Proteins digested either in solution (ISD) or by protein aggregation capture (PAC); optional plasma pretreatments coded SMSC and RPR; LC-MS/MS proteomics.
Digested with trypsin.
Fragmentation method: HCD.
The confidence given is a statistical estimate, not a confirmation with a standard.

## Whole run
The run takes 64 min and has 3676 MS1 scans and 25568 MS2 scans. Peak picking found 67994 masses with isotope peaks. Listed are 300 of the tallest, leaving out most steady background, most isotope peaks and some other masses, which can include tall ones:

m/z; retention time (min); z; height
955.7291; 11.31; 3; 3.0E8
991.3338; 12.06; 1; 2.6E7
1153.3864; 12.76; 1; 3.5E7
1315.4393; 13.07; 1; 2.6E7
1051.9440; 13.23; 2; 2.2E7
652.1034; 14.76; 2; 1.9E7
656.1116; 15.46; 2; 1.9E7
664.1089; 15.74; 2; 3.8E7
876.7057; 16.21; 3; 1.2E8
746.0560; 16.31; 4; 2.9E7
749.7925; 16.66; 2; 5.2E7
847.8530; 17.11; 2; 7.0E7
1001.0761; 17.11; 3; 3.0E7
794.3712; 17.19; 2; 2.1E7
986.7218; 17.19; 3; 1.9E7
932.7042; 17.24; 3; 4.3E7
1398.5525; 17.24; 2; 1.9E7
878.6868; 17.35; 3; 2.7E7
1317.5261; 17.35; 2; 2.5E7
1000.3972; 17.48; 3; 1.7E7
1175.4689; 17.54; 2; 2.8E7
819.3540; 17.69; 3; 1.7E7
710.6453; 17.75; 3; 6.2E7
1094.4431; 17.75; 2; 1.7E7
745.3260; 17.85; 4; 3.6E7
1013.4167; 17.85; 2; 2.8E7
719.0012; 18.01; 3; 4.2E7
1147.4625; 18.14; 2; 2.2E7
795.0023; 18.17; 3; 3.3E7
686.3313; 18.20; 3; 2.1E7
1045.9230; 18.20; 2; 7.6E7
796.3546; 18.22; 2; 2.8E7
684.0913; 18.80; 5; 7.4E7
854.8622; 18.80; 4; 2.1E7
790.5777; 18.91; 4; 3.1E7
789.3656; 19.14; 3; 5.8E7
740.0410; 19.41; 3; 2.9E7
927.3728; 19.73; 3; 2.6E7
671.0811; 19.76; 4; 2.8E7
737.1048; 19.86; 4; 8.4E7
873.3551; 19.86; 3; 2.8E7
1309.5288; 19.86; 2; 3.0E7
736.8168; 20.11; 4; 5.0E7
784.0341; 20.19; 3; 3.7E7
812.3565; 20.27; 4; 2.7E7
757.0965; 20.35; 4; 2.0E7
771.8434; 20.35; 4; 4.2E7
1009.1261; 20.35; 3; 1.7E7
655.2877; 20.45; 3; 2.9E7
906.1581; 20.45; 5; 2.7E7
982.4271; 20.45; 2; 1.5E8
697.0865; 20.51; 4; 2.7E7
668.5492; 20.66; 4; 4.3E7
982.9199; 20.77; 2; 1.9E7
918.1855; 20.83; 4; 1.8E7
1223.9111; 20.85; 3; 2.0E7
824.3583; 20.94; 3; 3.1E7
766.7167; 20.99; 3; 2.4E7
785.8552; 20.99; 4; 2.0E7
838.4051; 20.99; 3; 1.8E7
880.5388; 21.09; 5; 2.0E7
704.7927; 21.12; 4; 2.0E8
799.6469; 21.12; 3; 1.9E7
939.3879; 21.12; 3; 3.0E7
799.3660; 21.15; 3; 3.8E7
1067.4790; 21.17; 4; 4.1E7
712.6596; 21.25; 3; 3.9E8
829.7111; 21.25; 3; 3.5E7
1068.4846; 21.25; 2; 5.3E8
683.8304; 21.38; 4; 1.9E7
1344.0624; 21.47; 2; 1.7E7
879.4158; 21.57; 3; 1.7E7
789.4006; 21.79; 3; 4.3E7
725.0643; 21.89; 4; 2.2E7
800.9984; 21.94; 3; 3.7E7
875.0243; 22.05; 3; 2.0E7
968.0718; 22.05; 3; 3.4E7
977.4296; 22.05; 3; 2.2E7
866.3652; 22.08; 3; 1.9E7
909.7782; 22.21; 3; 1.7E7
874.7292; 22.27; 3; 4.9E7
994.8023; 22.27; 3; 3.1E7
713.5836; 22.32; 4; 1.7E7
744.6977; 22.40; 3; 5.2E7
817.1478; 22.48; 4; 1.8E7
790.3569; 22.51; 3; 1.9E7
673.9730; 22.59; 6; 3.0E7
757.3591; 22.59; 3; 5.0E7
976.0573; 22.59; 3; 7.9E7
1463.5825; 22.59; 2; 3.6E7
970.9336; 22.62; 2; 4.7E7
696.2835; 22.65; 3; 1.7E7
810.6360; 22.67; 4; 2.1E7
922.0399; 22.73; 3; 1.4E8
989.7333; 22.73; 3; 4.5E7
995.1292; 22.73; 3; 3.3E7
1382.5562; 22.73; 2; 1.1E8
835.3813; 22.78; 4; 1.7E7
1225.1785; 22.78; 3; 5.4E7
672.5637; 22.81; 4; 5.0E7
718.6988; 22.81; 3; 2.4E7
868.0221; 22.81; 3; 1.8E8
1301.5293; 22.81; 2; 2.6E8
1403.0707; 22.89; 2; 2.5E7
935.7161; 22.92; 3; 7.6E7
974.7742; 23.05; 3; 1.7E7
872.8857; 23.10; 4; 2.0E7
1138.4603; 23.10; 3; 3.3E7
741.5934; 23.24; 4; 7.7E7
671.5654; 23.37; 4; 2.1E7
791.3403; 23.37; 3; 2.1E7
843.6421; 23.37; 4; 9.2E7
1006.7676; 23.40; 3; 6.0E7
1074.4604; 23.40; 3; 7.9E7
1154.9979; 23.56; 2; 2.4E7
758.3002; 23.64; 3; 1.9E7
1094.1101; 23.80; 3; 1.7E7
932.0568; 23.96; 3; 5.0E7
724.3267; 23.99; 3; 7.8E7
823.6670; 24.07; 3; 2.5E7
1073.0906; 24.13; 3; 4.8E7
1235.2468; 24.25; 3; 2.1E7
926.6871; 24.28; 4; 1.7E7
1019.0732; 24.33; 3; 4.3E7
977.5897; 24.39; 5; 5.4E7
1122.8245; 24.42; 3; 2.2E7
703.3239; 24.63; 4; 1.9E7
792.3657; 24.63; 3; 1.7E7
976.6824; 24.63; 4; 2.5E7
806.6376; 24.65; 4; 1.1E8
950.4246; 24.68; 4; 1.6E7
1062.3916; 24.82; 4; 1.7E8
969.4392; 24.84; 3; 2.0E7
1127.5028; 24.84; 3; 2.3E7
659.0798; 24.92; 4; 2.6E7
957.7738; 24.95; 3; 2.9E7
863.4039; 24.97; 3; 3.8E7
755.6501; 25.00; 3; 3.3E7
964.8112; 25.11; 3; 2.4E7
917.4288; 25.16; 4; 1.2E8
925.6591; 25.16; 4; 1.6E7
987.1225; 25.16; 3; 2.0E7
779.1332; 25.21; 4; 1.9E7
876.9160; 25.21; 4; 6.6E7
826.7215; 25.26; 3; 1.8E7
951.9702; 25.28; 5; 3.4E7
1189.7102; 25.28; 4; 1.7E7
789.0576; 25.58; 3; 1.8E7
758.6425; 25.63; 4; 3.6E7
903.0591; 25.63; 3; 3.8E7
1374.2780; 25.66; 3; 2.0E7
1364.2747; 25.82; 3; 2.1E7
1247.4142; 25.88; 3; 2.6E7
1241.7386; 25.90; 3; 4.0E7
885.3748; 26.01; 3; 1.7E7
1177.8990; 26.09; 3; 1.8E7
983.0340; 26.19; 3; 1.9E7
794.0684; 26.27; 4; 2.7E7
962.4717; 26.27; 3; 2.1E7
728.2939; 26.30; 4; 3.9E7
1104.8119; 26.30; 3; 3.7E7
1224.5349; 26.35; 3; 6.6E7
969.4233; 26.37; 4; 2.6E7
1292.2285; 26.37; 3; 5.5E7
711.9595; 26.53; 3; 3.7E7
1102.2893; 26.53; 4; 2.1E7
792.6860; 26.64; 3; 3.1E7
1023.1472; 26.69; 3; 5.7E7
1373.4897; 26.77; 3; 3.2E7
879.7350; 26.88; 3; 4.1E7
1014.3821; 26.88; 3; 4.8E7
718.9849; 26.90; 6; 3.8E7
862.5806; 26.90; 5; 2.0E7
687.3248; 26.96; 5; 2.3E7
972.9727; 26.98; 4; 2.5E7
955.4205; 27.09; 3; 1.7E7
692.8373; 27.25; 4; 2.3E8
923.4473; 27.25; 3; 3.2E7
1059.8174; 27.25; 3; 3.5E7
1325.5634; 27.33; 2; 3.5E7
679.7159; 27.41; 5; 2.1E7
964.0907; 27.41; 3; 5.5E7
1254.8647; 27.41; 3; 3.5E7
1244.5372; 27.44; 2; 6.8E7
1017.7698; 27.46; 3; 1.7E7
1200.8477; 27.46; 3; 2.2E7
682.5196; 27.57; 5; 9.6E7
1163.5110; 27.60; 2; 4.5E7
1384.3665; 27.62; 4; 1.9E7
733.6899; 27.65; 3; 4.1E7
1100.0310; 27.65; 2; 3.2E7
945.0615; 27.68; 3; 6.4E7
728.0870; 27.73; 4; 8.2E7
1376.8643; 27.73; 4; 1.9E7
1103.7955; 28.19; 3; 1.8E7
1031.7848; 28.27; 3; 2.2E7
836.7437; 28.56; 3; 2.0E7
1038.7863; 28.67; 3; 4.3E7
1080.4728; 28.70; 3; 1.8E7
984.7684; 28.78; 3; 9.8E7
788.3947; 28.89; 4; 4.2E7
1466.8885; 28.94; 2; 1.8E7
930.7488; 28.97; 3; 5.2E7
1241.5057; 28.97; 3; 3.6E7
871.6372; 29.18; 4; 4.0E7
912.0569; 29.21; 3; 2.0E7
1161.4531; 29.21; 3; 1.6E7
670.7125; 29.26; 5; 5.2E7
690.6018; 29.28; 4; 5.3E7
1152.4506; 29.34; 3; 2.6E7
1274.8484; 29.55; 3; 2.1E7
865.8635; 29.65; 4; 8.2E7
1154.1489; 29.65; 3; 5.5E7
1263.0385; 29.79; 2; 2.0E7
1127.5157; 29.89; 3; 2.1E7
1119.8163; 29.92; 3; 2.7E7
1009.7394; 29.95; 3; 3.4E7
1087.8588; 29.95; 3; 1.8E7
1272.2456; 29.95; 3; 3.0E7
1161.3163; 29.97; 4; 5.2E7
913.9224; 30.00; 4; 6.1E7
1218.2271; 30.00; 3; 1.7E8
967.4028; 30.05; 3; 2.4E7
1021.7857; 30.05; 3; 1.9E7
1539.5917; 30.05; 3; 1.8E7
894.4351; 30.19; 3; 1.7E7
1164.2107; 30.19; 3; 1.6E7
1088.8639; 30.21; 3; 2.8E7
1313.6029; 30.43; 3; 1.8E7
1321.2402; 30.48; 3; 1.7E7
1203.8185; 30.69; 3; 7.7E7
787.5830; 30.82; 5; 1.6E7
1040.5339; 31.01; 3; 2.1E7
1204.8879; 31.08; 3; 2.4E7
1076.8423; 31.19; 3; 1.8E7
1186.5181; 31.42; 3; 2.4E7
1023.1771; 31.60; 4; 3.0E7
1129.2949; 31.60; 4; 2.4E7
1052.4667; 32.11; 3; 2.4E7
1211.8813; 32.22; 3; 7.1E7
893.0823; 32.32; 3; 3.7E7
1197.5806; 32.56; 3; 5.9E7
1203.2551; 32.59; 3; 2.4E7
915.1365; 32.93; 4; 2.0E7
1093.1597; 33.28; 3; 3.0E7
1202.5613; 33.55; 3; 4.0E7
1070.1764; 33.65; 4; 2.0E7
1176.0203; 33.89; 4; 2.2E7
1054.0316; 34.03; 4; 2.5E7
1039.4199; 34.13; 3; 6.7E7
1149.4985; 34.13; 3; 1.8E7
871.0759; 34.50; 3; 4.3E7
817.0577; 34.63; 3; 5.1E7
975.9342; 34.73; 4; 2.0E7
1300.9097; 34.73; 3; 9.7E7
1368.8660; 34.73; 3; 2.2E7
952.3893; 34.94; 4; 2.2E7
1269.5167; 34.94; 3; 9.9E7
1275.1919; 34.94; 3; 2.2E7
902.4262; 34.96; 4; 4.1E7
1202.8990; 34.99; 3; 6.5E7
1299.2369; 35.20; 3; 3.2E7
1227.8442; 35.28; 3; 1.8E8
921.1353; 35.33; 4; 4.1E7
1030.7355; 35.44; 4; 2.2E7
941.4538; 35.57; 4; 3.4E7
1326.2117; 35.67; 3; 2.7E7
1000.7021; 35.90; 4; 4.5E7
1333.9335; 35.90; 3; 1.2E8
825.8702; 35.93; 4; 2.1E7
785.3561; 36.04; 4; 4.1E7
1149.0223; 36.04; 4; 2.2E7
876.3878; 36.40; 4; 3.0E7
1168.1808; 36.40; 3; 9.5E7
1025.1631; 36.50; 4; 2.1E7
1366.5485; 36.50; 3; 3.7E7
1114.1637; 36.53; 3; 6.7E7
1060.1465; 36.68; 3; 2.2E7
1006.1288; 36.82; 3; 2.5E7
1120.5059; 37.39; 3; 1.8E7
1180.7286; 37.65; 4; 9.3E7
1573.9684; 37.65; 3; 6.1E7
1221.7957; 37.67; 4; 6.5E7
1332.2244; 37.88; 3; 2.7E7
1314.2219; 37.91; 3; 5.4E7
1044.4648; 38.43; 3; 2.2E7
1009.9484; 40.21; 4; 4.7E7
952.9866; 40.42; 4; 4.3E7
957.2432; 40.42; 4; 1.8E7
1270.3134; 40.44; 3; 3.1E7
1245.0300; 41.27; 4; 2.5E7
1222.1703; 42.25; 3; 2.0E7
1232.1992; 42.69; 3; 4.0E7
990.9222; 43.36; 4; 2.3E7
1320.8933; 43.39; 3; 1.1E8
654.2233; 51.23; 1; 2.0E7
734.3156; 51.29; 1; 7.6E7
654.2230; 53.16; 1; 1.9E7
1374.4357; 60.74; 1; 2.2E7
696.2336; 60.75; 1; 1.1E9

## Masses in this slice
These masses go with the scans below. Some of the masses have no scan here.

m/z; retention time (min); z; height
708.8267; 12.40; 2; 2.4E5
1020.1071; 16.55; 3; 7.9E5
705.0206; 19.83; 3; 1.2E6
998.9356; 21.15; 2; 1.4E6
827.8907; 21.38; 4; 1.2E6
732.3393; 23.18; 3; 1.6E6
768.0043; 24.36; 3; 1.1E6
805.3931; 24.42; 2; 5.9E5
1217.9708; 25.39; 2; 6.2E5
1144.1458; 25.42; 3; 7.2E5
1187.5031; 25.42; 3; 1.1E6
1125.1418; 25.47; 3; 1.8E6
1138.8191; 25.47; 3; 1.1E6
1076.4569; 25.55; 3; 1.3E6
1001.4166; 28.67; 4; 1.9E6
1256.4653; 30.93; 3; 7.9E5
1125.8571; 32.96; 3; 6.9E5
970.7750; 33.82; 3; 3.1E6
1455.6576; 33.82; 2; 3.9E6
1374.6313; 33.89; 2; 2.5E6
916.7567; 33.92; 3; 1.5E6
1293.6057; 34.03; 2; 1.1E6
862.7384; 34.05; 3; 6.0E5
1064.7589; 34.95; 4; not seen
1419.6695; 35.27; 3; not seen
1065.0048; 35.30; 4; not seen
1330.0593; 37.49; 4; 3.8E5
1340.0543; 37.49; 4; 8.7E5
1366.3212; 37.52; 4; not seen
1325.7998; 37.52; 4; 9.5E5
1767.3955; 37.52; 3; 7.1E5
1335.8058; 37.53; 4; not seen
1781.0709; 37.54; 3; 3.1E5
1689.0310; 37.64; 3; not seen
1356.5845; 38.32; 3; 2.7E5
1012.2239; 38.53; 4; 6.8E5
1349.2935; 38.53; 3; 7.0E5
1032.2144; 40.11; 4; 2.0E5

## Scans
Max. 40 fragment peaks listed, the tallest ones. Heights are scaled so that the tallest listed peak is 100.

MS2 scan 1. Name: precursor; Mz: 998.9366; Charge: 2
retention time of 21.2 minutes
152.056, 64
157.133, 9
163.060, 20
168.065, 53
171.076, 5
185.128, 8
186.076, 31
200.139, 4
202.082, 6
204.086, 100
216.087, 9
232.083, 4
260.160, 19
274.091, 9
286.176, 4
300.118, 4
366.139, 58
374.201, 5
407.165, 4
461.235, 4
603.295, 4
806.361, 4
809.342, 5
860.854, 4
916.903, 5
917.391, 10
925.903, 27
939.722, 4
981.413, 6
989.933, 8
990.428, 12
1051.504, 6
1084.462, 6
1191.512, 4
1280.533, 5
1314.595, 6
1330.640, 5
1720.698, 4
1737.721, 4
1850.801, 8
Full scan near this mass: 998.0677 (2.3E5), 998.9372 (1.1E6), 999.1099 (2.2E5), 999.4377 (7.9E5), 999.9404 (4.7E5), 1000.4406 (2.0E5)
Marked peaks: y2+ (260.160) | y3+ (374.201) | y4+ (461.235) | y8+ (806.361) | y13+ (1280.533) | b2+ (185.128) | b3+ (286.176) | b6+ (603.295) | b10+ (990.428) | b12+ (1191.512) | b18+ (1737.721) | b19+ (1850.801) | b18-NH3+ (1720.698) | a2+ (157.133) | precursor-H2O++ (989.933)
Peptide candidates:
1. ALTSETNGTDSNGSNSSNIQ - 99%

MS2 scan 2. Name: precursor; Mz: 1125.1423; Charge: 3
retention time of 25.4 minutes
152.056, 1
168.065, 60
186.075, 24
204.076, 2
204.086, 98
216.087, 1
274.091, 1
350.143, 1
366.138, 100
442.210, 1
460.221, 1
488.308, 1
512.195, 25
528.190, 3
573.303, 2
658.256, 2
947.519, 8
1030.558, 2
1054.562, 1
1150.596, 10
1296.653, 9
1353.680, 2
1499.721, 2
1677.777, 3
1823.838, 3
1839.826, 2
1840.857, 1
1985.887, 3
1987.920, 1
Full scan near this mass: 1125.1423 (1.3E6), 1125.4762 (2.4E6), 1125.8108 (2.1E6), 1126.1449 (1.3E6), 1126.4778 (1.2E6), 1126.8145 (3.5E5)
Marked peaks: y4+ (488.308) | b4+ (460.221) | b5+ (573.303) | b4-H2O+ (442.210) | oxonium HexNAc-2H2O (168.065) | oxonium HexNAc-H2O (186.075) | oxonium HexNAc (204.086) | oxonium HexHexNAc (366.138) | oxonium HexHexNAcFuc (512.195) | oxonium Hex2HexNAc (528.190) | Y0+ (947.519) | Y1+ (1150.596) | Y1+Fuc+ (1296.653) | Y2+ (1353.680) | Y2+Fuc+ (1499.721) | Y4+ (1677.777) | Y5+ (1839.826)
Peptide candidates:
1. NMTLLVEK with an N-glycan of about 2426 Da, composition not settled - 90%

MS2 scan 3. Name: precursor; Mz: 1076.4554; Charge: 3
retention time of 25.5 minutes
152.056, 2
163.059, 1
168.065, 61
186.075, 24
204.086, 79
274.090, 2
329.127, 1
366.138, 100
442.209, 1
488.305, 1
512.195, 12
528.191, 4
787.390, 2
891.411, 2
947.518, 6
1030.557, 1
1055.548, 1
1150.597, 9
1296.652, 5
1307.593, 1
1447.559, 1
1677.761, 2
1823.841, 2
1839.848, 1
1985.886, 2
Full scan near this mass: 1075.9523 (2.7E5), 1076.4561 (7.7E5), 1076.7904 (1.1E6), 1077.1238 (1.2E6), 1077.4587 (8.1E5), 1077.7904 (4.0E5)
Marked peaks: none
Peptide candidates: not identified

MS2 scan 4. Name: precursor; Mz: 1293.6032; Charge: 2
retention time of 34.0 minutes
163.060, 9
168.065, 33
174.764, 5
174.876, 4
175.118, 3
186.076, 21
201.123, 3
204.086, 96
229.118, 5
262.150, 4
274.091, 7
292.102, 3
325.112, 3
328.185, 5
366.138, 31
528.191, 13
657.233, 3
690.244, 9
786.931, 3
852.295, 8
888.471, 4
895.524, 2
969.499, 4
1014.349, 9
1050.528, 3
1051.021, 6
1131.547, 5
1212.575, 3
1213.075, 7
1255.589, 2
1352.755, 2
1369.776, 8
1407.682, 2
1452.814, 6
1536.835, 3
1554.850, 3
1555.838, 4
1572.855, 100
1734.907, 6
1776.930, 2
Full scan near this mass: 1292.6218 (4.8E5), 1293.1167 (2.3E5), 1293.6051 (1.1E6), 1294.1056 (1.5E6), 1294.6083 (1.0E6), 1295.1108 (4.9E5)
Marked peaks: y1+ (175.118) | y2+ (262.150) | b2+ (229.118) | b3+ (328.185) | b8+ (895.524) | a2+ (201.123) | oxonium HexNAc-2H2O (168.065) | oxonium HexNAc-H2O (186.076) | oxonium HexNAc (204.086) | oxonium HexHexNAc (366.138) | oxonium Hex2HexNAc (528.191) | Y1++ (786.931) | Y2++ (888.471) | Y3++ (969.499) | Y4++ (1050.528) | Y5++ (1131.547) | Y0+ (1369.776) | Y1+ (1572.855) | Y4++ isotope (1051.021)
Peptide candidates:
1. DLVVQQLVNVSR with an N-glycan of about 1216 Da, composition not settled - 90%

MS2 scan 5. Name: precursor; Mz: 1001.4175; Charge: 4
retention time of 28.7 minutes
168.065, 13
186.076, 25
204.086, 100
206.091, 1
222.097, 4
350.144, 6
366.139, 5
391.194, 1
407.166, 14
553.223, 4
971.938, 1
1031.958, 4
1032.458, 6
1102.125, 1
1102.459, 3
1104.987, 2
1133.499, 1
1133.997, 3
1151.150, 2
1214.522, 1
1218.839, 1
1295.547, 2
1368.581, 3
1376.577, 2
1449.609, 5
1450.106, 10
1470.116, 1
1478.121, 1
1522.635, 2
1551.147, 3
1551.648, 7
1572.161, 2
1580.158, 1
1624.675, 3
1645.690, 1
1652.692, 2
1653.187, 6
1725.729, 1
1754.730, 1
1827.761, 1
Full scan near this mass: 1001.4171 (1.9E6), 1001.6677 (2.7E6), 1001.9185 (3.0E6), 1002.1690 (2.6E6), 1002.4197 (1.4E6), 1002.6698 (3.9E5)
Marked peaks: none
Peptide candidates: no confident match

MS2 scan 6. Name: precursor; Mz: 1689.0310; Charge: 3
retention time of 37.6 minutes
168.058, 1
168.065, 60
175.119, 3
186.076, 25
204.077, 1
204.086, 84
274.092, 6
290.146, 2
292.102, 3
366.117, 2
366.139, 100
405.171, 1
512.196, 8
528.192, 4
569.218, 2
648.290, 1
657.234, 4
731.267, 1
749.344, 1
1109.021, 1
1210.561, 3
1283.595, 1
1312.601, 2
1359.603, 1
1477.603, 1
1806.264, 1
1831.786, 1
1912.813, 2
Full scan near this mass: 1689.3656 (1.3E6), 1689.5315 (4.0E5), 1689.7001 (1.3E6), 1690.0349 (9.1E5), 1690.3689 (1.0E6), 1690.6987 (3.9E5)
Marked peaks: y1+ (175.119) | y2+ (290.146) | y3+ (405.171) | y6+ (648.290) | y7+ (749.344) | oxonium HexNAc-2H2O (168.065) | oxonium HexNAc-H2O (186.076) | oxonium HexNAc (204.086) | oxonium HexHexNAc (366.139) | oxonium HexHexNAcFuc (512.196) | oxonium Hex2HexNAc (528.192) | Y0++ (1109.021) | Y1++ (1210.561) | Y1+Fuc++ (1283.595)
Peptide candidates:
1. SLGSGGSVSQLFSNFTGSVDDR plus an N-glycan near 2848 Da; its composition is open - 90%

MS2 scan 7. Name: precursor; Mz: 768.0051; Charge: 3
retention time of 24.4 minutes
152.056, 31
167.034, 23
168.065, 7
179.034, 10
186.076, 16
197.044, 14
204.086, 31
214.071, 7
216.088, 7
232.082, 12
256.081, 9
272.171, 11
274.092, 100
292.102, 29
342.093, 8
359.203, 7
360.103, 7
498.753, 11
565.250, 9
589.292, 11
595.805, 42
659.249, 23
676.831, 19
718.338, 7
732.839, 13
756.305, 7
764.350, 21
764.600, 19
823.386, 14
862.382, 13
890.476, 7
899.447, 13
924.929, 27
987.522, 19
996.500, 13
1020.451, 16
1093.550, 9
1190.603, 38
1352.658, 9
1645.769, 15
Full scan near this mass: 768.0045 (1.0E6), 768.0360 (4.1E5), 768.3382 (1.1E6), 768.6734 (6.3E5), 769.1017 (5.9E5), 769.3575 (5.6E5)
Marked peaks: none
Peptide candidates: unassigned

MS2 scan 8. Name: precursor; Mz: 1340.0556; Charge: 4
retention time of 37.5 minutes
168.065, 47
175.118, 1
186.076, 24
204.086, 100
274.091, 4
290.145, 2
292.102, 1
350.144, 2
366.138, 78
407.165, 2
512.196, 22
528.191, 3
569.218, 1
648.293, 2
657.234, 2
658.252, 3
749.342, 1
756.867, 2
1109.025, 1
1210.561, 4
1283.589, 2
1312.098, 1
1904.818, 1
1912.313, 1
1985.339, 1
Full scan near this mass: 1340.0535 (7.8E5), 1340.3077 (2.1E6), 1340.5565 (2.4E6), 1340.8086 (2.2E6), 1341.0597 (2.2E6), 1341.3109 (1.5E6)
Marked peaks: none
Peptide candidates: unknown

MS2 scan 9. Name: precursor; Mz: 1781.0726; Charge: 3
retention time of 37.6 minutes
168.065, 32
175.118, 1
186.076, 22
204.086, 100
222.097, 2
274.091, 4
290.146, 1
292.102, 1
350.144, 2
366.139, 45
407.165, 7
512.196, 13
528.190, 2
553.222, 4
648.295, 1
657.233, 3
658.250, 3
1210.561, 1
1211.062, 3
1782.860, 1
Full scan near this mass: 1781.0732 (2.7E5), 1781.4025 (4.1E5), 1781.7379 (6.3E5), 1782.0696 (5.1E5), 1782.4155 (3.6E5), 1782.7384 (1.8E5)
Marked peaks: none
Peptide candidates: none found

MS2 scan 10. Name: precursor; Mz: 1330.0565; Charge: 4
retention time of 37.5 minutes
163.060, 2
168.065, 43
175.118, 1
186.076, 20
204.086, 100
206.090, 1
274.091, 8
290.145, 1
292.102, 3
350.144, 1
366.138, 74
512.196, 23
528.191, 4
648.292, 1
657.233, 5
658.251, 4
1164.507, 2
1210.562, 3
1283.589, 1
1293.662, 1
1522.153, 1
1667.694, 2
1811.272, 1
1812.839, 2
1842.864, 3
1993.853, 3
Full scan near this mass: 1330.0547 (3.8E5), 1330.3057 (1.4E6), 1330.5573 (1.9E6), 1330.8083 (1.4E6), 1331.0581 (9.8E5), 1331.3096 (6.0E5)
Marked peaks: none
Peptide candidates: unidentified

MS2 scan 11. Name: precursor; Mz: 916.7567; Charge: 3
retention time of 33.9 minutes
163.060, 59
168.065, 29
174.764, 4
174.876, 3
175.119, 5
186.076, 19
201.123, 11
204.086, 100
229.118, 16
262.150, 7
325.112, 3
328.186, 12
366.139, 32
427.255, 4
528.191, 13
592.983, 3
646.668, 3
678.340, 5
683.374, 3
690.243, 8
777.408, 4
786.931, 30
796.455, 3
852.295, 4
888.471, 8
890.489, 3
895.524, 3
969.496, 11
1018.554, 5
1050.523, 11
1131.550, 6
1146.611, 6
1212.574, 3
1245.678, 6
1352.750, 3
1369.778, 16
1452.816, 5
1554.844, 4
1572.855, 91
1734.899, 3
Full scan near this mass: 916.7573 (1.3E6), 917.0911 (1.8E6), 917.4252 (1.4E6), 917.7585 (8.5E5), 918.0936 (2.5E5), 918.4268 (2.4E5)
Marked peaks: y1+ (175.119) | y2+ (262.150) | b2+ (229.118) | b3+ (328.186) | b4+ (427.255) | b6+ (683.374) | b7+ (796.455) | b8+ (895.524) | a2+ (201.123) | oxonium HexNAc-2H2O (168.065) | oxonium HexNAc-H2O (186.076) | oxonium HexNAc (204.086) | oxonium HexHexNAc (366.139) | oxonium Hex2HexNAc (528.191) | Y3+++ (646.668) | Y1++ (786.931) | Y2++ (888.471) | Y3++ (969.496) | Y4++ (1050.523) | Y5++ (1131.550) | Y0+ (1369.778) | Y1+ (1572.855)
Peptide candidates:
1. DLVVQQLVN[+1378.4757]VSR - 90%

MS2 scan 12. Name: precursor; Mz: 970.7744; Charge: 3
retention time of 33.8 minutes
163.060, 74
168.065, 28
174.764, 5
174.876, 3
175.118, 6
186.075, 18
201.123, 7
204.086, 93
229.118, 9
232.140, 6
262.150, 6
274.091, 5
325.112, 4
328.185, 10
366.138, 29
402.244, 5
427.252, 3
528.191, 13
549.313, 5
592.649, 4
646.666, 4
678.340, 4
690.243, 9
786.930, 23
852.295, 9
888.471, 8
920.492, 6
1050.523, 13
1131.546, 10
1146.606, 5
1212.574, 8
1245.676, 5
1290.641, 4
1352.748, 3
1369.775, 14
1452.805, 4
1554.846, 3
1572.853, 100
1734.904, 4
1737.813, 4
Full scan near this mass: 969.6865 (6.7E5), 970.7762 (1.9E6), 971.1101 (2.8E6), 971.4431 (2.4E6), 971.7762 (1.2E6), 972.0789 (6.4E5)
Marked peaks: y1+ (175.118) | y2+ (262.150) | b2+ (229.118) | b3+ (328.185) | b4+ (427.252) | a2+ (201.123) | oxonium HexNAc-2H2O (168.065) | oxonium HexNAc-H2O (186.075) | oxonium HexNAc (204.086) | oxonium HexHexNAc (366.138) | oxonium Hex2HexNAc (528.191) | Y2+++ (592.649) | Y3+++ (646.666) | Y1++ (786.930) | Y2++ (888.471) | Y4++ (1050.523) | Y5++ (1131.546) | Y0+ (1369.775) | Y1+ (1572.853)
Peptide candidates:
1. DLVVQQLVNVSR, glycosylated (about 1541 Da of glycan, composition uncertain) - 90%

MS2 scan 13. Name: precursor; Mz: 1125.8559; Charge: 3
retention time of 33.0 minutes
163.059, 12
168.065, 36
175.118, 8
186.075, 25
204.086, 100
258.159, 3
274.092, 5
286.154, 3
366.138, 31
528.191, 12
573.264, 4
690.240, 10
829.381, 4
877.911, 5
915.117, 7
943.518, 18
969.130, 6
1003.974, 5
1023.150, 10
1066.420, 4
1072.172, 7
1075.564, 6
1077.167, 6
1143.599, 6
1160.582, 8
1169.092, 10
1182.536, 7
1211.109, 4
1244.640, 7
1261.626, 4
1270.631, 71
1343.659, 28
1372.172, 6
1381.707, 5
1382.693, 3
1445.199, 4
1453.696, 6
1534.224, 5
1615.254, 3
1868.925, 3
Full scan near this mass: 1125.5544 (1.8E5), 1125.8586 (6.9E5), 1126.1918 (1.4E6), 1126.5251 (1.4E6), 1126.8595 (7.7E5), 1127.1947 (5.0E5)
Marked peaks: y1+ (175.118) | y8+ (943.518) | y10+ (1143.599) | y11+ (1244.640) | y12+ (1381.707) | b2+ (286.154) | b5+ (573.264) | a2+ (258.159) | oxonium HexNAc-2H2O (168.065) | oxonium HexNAc-H2O (186.075) | oxonium HexNAc (204.086) | oxonium HexHexNAc (366.138) | oxonium Hex2HexNAc (528.191) | Y2+++ (915.117) | Y3+++ (969.130) | Y4+++ (1023.150) | Y5+++ (1077.167) | Y0++ (1169.092) | Y1++ (1270.631) | Y1+Fuc++ (1343.659) | Y2++ (1372.172) | Y2+Fuc++ (1445.199) | Y4++ (1534.224) | Y5++ (1615.254)
Peptide candidates:
1. VWDTAVGLNHTAEPSLQTLER plus an N-glycan near 1038 Da; its composition is open - 90%

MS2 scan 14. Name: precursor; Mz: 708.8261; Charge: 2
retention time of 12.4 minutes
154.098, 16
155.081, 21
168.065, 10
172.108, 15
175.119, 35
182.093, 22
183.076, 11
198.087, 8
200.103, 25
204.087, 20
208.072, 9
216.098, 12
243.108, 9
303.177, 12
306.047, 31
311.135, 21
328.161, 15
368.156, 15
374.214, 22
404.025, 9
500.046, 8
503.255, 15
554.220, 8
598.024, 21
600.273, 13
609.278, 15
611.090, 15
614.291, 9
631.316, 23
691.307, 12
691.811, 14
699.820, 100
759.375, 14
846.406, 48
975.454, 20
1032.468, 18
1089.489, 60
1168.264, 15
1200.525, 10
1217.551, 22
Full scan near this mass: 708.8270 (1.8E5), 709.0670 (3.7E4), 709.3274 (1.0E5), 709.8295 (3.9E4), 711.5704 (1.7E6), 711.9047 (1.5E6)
Marked peaks: y1+ (175.119) | y2+ (303.177) | y3+ (374.214) | y4+ (503.255) | y5+ (631.316) | y6+ (759.375) | y7+ (846.406) | y8+ (975.454) | y9+ (1032.468) | y10+ (1089.489) | y11+ (1217.551) | y11++ (609.278) | b2+ (200.103) | b3+ (328.161) | y5-NH3+ (614.291) | y11-NH3+ (1200.525) | y11-H2O++ (600.273) | b2-H2O+ (182.093) | b2-NH3+ (183.076) | b3-NH3+ (311.135) | b4-NH3+ (368.156) | b6-NH3+ (554.220) | a2+ (172.108) | precursor-H2O++ (699.820) | int. SQ-H2O (198.087) | int. SQ (216.098) | int. QGG (243.108)
Peptide candidates:
1. QAQGGESQQEAQR - 99%

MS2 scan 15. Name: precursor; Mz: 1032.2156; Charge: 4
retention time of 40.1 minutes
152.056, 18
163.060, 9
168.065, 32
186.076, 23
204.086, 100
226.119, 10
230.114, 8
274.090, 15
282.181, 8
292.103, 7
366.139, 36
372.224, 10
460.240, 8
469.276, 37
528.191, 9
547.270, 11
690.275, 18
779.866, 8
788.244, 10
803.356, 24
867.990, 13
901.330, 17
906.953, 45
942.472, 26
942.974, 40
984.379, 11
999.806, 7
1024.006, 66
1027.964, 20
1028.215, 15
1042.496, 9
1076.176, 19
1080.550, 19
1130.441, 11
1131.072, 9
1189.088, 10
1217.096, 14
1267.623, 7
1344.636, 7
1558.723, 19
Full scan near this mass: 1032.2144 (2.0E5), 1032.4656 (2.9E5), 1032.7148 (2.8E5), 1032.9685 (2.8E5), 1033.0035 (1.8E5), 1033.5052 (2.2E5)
Marked peaks: y3+ (372.224) | y4+ (469.276) | y15++ (906.953) | y16++ (942.472) | y17++ (1024.006) | y18++ (1080.550) | y19++ (1131.072) | y21++ (1217.096) | y22++ (1267.623) | b6+ (788.244) | b7+ (901.330) | b9+ (1130.441) | b6-H3PO4+ (690.275) | b7-H3PO4+ (803.356) | b8-H2O+ (984.379) | precursor-NH3++++ (1027.964) | int. QP (226.119) | int. TQ (230.114) | y16++ isotope (942.974) | precursor-NH3++++ isotope (1028.215)
Peptide candidates:
1. AYS[+79.9663]QEEITQGFEETGDTLYAPYSTHFQLQNQPPQK - 65%
2. AY[+79.9663]SQEEITQGFEETGDTLYAPYSTHFQLQNQPPQK - 15%
Same sequence; the site is what is uncertain.

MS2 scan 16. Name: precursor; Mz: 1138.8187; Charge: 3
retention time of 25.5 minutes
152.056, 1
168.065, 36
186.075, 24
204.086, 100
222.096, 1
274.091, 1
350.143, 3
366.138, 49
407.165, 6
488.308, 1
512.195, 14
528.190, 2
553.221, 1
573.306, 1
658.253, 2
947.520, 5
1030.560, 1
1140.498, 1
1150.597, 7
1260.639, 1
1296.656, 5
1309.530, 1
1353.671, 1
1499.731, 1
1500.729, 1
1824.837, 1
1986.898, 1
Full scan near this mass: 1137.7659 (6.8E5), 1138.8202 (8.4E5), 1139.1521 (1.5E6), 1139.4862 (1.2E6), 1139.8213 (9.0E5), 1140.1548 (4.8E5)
Marked peaks: y4+ (488.308) | b5+ (573.306) | oxonium HexNAc-2H2O (168.065) | oxonium HexNAc-H2O (186.075) | oxonium HexNAc (204.086) | oxonium HexHexNAc (366.138) | oxonium HexHexNAcFuc (512.195) | oxonium Hex2HexNAc (528.190) | Y0+ (947.520) | Y1+ (1150.597) | Y1+Fuc+ (1296.656) | Y2+ (1353.671) | Y2+Fuc+ (1499.731) | Y2+Fuc+ isotope (1500.729)
Peptide candidates:
1. NMTLLVEK, glycosylated (about 2467 Da of glycan, composition uncertain) - 90%

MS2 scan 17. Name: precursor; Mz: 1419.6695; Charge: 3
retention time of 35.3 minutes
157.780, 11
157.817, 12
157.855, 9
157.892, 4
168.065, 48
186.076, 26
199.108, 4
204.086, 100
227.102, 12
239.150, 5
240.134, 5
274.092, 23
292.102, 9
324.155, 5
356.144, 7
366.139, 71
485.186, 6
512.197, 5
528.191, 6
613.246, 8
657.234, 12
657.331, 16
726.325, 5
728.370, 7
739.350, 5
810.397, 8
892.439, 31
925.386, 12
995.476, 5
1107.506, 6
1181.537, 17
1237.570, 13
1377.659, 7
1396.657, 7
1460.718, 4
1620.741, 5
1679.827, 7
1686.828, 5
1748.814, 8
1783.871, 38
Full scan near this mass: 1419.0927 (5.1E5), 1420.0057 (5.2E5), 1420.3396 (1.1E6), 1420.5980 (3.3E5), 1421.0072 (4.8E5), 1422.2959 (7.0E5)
Marked peaks: y6+ (739.350) | y7+ (810.397) | y13+ (1460.718) | y15+ (1686.828) | y16+ (1783.871) | y16++ (892.439) | b10+ (995.476) | b12+ (1181.537) | b14+ (1377.659) | b16+ (1620.741) | b18+ (1748.814) | b24++ (1237.570) | b2-H2O+ (239.150) | b2-NH3+ (240.134) | int. PPE (324.155) | int. PEE (356.144) | int. PEEE (485.186) | int. PEEEQ (613.246) | int. PEEEQL (726.325)
Peptide candidates:
1. KQPPGSEEAAGEPVQN[+0.9840]GAPEEEQLPPESSYSLLAENSYVK - 85%

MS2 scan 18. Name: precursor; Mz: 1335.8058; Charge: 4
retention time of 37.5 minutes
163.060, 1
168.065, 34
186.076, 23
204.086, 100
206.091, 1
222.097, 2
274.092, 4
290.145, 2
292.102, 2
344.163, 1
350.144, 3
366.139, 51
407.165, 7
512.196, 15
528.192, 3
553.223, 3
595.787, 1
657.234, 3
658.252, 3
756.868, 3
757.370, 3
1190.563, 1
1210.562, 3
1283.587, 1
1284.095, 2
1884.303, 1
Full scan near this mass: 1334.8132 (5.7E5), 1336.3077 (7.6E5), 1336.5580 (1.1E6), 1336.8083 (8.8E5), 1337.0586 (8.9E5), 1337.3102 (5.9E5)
Marked peaks: none
Peptide candidates: unknown

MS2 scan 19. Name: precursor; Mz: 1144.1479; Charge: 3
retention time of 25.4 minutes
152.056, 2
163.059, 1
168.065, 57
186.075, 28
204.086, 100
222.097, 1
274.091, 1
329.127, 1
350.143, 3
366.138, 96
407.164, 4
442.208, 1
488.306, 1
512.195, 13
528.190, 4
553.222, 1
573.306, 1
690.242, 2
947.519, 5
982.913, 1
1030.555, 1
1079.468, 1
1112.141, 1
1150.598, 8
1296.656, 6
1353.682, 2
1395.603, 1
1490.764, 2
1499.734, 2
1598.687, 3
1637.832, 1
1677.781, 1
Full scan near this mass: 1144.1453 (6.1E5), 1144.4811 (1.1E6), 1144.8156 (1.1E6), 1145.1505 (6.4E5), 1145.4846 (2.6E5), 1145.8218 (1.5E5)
Marked peaks: y4+ (488.306) | b5+ (573.306) | b3-H2O+ (329.127) | b4-H2O+ (442.208) | oxonium HexNAc-2H2O (168.065) | oxonium HexNAc-H2O (186.075) | oxonium HexNAc (204.086) | oxonium HexHexNAc (366.138) | oxonium HexHexNAcFuc (512.195) | oxonium Hex2HexNAc (528.190) | Y0+ (947.519) | Y1+ (1150.598) | Y1+Fuc+ (1296.656) | Y2+ (1353.682) | Y2+Fuc+ (1499.734) | Y4+ (1677.781)
Peptide candidates:
1. NMTLLVEK with an N-glycan of about 2483 Da, composition not settled - 90%

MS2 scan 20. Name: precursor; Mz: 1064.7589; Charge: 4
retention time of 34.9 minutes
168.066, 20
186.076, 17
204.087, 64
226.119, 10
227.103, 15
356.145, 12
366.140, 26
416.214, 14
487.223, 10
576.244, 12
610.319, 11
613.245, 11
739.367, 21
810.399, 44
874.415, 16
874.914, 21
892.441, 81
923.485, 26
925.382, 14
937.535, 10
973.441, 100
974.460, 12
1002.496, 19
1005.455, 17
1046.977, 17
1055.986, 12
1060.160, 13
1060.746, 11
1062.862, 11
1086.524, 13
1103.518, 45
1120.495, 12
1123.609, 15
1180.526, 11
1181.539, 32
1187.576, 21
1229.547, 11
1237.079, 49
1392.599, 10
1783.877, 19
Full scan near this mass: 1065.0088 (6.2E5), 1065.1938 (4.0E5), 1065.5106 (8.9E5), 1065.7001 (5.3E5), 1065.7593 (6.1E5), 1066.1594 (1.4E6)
Against scan 17, the neutral mass is about 0.98 Da lighter. Shared peaks include that scan's b12+, y6+, y7+, y16+ and y16++. Shifted by that mass, divided by the ion's charge: that scan's b24++ to 1237.079.
Marked peaks: y5+ (610.319) | y6+ (739.367) | y7+ (810.399) | y8+ (923.485) | y10+ (1123.609) | y16+ (1783.877) | y16++ (892.441) | b12+ (1181.539) | b18++ (874.415) | b23++ (1180.526) | b24++ (1237.079) | int. GAP (226.119) | int. PEE (356.145) | int. PEEEQ (613.245) | b18++ isotope (874.914)
Peptide candidates:
1. KQPPGSEEAAGEPVQNGAPEEEQLPPESSYSLLAENSYVK - 60%

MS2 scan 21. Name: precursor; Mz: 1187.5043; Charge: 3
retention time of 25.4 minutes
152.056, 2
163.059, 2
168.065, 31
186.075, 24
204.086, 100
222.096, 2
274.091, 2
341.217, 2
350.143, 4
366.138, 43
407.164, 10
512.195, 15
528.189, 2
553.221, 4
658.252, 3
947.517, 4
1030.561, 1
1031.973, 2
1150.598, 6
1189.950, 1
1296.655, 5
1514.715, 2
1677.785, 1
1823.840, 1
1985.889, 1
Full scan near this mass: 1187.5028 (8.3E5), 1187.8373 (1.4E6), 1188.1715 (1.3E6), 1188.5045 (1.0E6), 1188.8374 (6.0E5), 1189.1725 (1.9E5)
Marked peaks: none
Peptide candidates: unassigned

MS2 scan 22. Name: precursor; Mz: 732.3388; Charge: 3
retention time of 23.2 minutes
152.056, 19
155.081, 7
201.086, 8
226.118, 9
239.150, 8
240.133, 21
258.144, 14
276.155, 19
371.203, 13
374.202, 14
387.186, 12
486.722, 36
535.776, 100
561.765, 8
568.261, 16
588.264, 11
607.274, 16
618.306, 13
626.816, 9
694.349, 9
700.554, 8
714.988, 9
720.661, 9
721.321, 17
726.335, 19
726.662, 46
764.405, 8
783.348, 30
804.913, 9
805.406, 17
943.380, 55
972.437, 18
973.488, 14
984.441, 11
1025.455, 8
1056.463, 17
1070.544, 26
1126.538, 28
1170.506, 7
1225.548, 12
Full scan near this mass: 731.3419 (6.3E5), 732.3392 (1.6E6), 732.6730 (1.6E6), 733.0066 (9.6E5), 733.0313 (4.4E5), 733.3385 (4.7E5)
Marked peaks: y2+ (276.155) | y4+ (568.261) | y6+ (783.348) | y7+ (943.380) | y8+ (1056.463) | y9+ (1170.506) | b3+ (371.203) | b12++ (626.816) | y2-H2O+ (258.144) | y3-H2O+ (387.186) | y18-NH3++ (1025.455) | b2-H2O+ (239.150) | b2-NH3+ (240.133) | b4-NH3++ (226.118) | b7-NH3+ (694.349) | b8-H2O+ (764.405) | b11-NH3++ (561.765) | b12-NH3++ (618.306) | precursor-H2O+++ (726.335) | precursor-NH3+++ (726.662) | int. PG (155.081) | int. AE (201.086)
Peptide candidates:
1. QKNPGSVAENNLC[+57.0215]SQYEEK - 90%

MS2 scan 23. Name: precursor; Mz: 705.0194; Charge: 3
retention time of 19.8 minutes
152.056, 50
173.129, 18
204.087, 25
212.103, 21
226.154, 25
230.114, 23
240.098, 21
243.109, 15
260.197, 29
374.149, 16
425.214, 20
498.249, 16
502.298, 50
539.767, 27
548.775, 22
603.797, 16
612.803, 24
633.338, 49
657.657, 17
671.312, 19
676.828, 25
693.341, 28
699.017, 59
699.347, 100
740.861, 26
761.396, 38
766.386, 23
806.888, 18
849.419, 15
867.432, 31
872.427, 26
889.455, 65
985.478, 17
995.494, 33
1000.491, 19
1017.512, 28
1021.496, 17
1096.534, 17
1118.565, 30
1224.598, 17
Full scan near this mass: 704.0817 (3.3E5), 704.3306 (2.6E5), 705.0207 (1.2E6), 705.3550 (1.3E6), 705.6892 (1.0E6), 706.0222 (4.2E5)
Marked peaks: y2+ (260.197) | y4+ (502.298) | y5+ (633.338) | y6+ (761.396) | y7+ (889.455) | y8+ (1017.512) | y9+ (1118.565) | b2+ (226.154) | b10+ (766.386) | b11+ (867.432) | b12+ (995.494) | b12++ (498.249) | b13+ (1096.534) | b13++ (548.775) | b14+ (1224.598) | b14++ (612.803) | b15++ (676.828) | b16++ (740.861) | y7-NH3+ (872.427) | y8-NH3+ (1000.491) | b11-H2O+ (849.419) | b11-H2O++ (425.214) | b13-H2O++ (539.767) | b14-H2O++ (603.797) | precursor-H2O+++ (699.017) | precursor-NH3+++ (699.347) | int. GGP (212.103) | int. TQ (230.114) | int. NQ (243.109) | int. QMN (374.149)
Peptide candidates:
1. KPTGGPGGGGTQTQQQMNQLK - 99%

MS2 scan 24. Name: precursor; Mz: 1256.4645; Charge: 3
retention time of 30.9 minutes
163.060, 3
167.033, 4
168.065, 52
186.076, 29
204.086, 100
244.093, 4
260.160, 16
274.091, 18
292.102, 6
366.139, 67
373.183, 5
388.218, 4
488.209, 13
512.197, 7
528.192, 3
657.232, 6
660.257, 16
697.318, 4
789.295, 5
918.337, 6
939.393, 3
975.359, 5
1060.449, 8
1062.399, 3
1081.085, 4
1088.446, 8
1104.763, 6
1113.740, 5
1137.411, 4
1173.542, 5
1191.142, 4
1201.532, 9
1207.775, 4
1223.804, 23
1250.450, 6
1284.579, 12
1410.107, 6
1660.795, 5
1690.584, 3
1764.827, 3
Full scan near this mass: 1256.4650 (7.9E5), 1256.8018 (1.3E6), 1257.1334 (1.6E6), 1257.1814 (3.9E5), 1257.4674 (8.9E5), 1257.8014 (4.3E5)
Marked peaks: y2+ (260.160) | y4+ (388.218) | b3+ (373.183) | b4+ (488.209) | b6+ (660.257) | b7+ (789.295) | b8+ (918.337) | b9+ (975.359) | b10+ (1088.446) | b11+ (1201.532) | b28++ (1690.584) | a10+ (1060.449) | a11+ (1173.542) | precursor-H3PO4+++ (1223.804) | precursor-H2O+++ (1250.450) | int. DGA (244.093)
Peptide candidates:
1. TRDDGDEEGLLT[+79.9663]HS[+79.9663]EEELEHS[+79.9663]QDTDADDGALQ - 35%
2. TRDDGDEEGLLT[+79.9663]HSEEELEHS[+79.9663]QDT[+79.9663]DADDGALQ - 15%
3. TRDDGDEEGLLT[+79.9663]HS[+79.9663]EEELEHSQDT[+79.9663]DADDGALQ - 15%
4. TRDDGDEEGLLTHS[+79.9663]EEELEHS[+79.9663]QDT[+79.9663]DADDGALQ - 15%
Same sequence; the site is what is uncertain.

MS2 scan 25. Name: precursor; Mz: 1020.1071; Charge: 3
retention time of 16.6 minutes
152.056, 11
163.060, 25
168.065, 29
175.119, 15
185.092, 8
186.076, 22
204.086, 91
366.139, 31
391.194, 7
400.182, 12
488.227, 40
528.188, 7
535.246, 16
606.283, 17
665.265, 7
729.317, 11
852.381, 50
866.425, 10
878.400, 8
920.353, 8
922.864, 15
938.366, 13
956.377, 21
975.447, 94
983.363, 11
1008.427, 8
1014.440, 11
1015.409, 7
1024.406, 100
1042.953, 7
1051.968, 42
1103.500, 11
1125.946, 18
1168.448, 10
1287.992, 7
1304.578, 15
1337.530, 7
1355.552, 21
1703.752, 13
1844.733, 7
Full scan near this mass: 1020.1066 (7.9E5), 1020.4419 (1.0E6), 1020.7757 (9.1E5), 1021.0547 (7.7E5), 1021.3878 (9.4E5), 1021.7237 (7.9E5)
Marked peaks: y1+ (175.119) | y3+ (391.194) | y5+ (535.246) | y6+ (606.283) | y9+ (878.400) | y10+ (975.447) | y10++ (488.227) | y11+ (1103.500) | y14+ (1304.578) | y18+ (1703.752) | y18++ (852.381) | y22++ (1051.968) | b11+ (956.377) | b15+ (1355.552) | b11-H2O+ (938.366) | int. PS (185.092) | int. PSSQ (400.182)
Peptide candidates:
1. TSSGSSSSSSTPSSQPSSQGGSQPGSQAGSSER - 90%

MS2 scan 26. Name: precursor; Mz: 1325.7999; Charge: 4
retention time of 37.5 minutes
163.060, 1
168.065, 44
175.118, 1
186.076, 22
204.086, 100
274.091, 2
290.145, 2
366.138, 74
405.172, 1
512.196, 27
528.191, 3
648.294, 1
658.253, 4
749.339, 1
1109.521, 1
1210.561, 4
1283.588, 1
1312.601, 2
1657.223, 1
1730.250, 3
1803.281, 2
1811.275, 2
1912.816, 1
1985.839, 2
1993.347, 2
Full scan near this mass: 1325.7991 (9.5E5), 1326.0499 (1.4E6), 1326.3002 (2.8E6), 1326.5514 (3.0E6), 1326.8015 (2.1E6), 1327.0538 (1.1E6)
Marked peaks: y1+ (175.118) | y2+ (290.145) | y3+ (405.172) | y6+ (648.294) | y7+ (749.339) | oxonium HexNAc-2H2O (168.065) | oxonium HexNAc-H2O (186.076) | oxonium HexNAc (204.086) | oxonium NeuAc-H2O (274.091) | oxonium HexHexNAc (366.138) | oxonium HexHexNAcFuc (512.196) | oxonium Hex2HexNAc (528.191) | Y1++ (1210.561) | Y1+Fuc++ (1283.588)
Peptide candidates:
1. SLGSGGSVSQLFSNFTGSVDDR with an N-glycan of about 3082 Da, composition not settled, taking the precursor as the M+1 isotope peak - 90%

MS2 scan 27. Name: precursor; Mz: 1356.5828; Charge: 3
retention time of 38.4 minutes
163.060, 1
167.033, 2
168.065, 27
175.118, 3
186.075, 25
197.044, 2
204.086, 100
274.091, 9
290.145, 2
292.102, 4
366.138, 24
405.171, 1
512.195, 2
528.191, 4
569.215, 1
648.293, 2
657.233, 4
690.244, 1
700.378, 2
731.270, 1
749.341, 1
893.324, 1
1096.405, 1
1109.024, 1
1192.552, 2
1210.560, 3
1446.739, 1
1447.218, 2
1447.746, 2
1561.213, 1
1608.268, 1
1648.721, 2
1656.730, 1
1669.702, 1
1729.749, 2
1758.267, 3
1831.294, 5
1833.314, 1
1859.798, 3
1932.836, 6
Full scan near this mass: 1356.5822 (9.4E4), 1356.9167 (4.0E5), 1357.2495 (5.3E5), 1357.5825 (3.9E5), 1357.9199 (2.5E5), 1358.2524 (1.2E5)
Marked peaks: y1+ (175.118) | y2+ (290.145) | y3+ (405.171) | y6+ (648.293) | y7+ (749.341) | oxonium HexNAc-2H2O (168.065) | oxonium HexNAc-H2O (186.075) | oxonium HexNAc (204.086) | oxonium HexHexNAc (366.138) | oxonium HexHexNAcFuc (512.195) | oxonium Hex2HexNAc (528.191) | Y0++ (1109.024) | Y1++ (1210.560)
Peptide candidates:
1. SLGSGGSVSQLFSNFTGSVDDR, glycosylated (about 1851 Da of glycan, composition uncertain) - 90%

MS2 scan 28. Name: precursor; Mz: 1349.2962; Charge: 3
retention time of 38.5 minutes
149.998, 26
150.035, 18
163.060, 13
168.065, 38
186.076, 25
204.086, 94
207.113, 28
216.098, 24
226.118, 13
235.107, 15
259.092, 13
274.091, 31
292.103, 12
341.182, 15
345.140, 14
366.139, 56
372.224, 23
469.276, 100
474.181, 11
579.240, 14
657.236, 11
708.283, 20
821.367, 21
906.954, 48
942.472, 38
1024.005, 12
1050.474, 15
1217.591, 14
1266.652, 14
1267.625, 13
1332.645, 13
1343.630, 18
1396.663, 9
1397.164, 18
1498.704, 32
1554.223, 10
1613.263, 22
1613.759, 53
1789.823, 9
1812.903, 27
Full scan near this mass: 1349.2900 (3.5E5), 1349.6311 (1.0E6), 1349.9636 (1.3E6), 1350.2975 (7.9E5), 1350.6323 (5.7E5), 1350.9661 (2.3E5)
Marked peaks: y3+ (372.224) | y4+ (469.276) | y15+ (1812.903) | y15++ (906.954) | y16++ (942.472) | y17++ (1024.005) | y22++ (1267.625) | y24++ (1396.663) | y26++ (1498.704) | y28++ (1613.263) | b2+ (235.107) | b5+ (579.240) | b6+ (708.283) | b7+ (821.367) | b9+ (1050.474) | y27-NH3++ (1554.223) | y31-H2O++ (1789.823) | a2+ (207.113) | precursor-NH3+++ (1343.630) | int. SQ (216.098) | int. QP (226.118) | int. EE (259.092) | int. SQE (345.140) | int. SQEE (474.181) | y24++ isotope (1397.164) | y28++ isotope (1613.759)
Peptide candidates:
1. AYSQEEITQGFEETGDTLYAPYSTHFQLQNQPPQK - 90%

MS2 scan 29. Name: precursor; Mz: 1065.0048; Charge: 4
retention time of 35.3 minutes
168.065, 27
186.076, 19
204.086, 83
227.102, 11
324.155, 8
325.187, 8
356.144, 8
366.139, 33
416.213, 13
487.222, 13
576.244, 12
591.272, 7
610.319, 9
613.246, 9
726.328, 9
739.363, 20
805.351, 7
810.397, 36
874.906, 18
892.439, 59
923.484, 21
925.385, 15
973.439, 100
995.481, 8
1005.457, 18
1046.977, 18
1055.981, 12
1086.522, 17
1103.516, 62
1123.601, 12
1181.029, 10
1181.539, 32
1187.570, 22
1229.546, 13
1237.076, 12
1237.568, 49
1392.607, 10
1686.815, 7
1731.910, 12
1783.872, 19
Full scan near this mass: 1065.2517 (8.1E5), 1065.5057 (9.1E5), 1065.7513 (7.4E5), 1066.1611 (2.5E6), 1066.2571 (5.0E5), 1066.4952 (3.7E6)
Same neutral mass as scan 17, at another charge and at about the same time. The peaks in common include scan 17's b10+, b12+, b24++, y6+, y7+, y15+, y16+ and y16++.
Marked peaks: y5+ (610.319) | y6+ (739.363) | y7+ (810.397) | y8+ (923.484) | y10+ (1123.601) | y15+ (1686.815) | y16+ (1783.872) | y16++ (892.439) | b10+ (995.481) | b12+ (1181.539) | b12++ (591.272) | b18++ (874.906) | b23++ (1181.029) | b24++ (1237.568) | int. PPE (324.155) | int. PVQ (325.187) | int. PEE (356.144) | int. PEEEQ (613.246) | int. PEEEQL (726.328)
Peptide candidates:
1. KQPPGSEEAAGEPVQN[+0.9840]GAPEEEQLPPESSYSLLAENSYVK - 80%

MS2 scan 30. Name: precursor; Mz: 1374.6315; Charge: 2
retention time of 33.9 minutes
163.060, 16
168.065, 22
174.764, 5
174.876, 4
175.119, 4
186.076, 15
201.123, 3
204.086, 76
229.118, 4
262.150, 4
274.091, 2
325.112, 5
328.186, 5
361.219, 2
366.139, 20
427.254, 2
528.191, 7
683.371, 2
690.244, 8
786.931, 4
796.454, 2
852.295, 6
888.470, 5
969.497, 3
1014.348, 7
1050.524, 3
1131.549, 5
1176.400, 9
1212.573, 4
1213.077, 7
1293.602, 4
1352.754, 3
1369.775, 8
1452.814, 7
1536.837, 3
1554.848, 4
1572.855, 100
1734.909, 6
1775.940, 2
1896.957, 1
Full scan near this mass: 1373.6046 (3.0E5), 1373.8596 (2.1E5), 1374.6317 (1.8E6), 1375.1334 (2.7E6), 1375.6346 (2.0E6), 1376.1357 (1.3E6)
Marked peaks: y1+ (175.119) | y2+ (262.150) | y3+ (361.219) | b2+ (229.118) | b3+ (328.186) | b4+ (427.254) | b6+ (683.371) | b7+ (796.454) | a2+ (201.123) | oxonium HexNAc-2H2O (168.065) | oxonium HexNAc-H2O (186.076) | oxonium HexNAc (204.086) | oxonium HexHexNAc (366.139) | oxonium Hex2HexNAc (528.191) | Y1++ (786.931) | Y2++ (888.470) | Y3++ (969.497) | Y4++ (1050.524) | Y5++ (1131.549) | Y0+ (1369.775) | Y1+ (1572.855) | Y2+ (1775.940)
Peptide candidates:
1. DLVVQQLVN[+1378.4757]VSR - 90%

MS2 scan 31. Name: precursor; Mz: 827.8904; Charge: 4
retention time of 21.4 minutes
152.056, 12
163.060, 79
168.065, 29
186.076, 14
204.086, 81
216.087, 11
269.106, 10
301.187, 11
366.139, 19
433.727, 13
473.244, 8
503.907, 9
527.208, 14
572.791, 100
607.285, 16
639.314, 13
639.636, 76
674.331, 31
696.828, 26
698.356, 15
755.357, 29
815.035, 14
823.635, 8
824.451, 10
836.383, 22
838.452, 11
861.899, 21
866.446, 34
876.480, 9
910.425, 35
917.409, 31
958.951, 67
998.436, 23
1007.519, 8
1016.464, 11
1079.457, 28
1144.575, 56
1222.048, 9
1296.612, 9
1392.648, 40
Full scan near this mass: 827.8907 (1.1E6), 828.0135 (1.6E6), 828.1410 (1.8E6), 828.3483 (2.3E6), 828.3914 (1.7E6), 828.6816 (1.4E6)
Marked peaks: y3+ (301.187) | y13+ (1296.612) | y17++ (861.899) | y18++ (910.425) | y18+++ (607.285) | y19++ (958.951) | y19+++ (639.636) | y20++ (1016.464) | y25++ (1222.048) | y25+++ (815.035) | b5+ (473.244) | b7+ (698.356) | b9+ (866.446) | b9++ (433.727) | b14++ (639.314) | b15+ (1392.648) | b15++ (696.828) | a9+ (838.452) | precursor-NH3++++ (823.635) | int. PADGAD (527.208)
Peptide candidates:
1. ASASRPQPAPADGADPPPAEEPEARPDGEGSPGK - 90%

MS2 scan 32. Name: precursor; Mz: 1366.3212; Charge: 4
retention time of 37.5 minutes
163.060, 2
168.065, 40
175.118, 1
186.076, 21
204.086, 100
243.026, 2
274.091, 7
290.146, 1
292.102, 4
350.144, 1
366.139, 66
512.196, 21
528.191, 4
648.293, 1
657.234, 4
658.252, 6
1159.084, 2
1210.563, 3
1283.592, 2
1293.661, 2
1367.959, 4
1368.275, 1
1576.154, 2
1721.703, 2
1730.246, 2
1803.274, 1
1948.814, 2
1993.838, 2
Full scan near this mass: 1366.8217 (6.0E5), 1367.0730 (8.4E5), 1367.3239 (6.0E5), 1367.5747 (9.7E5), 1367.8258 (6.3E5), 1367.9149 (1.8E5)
Marked peaks: none
Peptide candidates: none found

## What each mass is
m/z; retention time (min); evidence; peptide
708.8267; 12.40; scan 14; QAQGGESQQEAQR
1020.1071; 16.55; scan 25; TSSGSSSSSSTPSSQPSSQGGSQPGSQAGSSER
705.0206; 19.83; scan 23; KPTGGPGGGGTQTQQQMNQLK
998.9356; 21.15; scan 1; ALTSETNGTDSNGSNSSNIQ
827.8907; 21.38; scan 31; ASASRPQPAPADGADPPPAEEPEARPDGEGSPGK
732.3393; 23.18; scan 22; QKNPGSVAENNLC[+57.0215]SQYEEK
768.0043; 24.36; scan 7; unknown
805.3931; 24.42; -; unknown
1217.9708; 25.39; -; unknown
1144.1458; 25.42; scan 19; NMTLLVEK with an N-glycan of about 2483 Da, composition not settled
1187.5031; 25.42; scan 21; unknown
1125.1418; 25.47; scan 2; NMTLLVEK carrying about 2426 Da of N-glycan of unsettled composition
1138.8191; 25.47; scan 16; NMTLLVEK, glycosylated (about 2467 Da of glycan, composition uncertain)
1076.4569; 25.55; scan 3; unknown
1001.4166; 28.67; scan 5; unknown
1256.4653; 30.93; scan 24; TRDDGDEEGLLT[+79.9663]HS[+79.9663]EEELEHS[+79.9663]QDTDADDGALQ (site uncertain)
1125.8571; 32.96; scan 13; VWDTAVGLNHTAEPSLQTLER with an N-glycan of about 1038 Da, composition not settled
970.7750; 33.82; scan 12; DLVVQQLVNVSR, glycosylated (about 1541 Da of glycan, composition uncertain)
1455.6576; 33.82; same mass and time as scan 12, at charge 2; DLVVQQLVNVSR with an N-glycan of about 1541 Da, composition not settled
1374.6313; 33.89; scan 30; DLVVQQLVN[+1378.4757]VSR
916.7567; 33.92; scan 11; DLVVQQLVN[+1378.4757]VSR
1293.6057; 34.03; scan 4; DLVVQQLVNVSR with an N-glycan of about 1216 Da, composition not settled
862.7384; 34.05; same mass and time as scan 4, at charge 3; DLVVQQLVNVSR with an N-glycan of about 1216 Da, composition not settled
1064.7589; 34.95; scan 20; KQPPGSEEAAGEPVQNGAPEEEQLPPESSYSLLAENSYVK (uncertain)
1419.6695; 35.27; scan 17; KQPPGSEEAAGEPVQN[+0.9840]GAPEEEQLPPESSYSLLAENSYVK
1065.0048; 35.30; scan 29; KQPPGSEEAAGEPVQN[+0.9840]GAPEEEQLPPESSYSLLAENSYVK (uncertain)
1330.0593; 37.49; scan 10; unknown
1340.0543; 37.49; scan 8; unknown
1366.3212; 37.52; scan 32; unknown
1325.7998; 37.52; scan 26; SLGSGGSVSQLFSNFTGSVDDR, glycosylated (about 3082 Da of glycan, composition uncertain), taking the precursor as the M+1 isotope peak
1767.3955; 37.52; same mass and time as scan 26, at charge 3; SLGSGGSVSQLFSNFTGSVDDR carrying about 3082 Da of N-glycan of unsettled composition, taking the precursor as the M+1 isotope peak
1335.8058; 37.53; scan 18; unknown
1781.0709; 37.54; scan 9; unknown
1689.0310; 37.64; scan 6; SLGSGGSVSQLFSNFTGSVDDR with an N-glycan of about 2848 Da, composition not settled
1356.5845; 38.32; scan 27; SLGSGGSVSQLFSNFTGSVDDR, glycosylated (about 1851 Da of glycan, composition uncertain)
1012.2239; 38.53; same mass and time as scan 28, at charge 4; AYSQEEITQGFEETGDTLYAPYSTHFQLQNQPPQK
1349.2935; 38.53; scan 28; AYSQEEITQGFEETGDTLYAPYSTHFQLQNQPPQK
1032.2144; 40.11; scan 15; AYS[+79.9663]QEEITQGFEETGDTLYAPYSTHFQLQNQPPQK (site uncertain)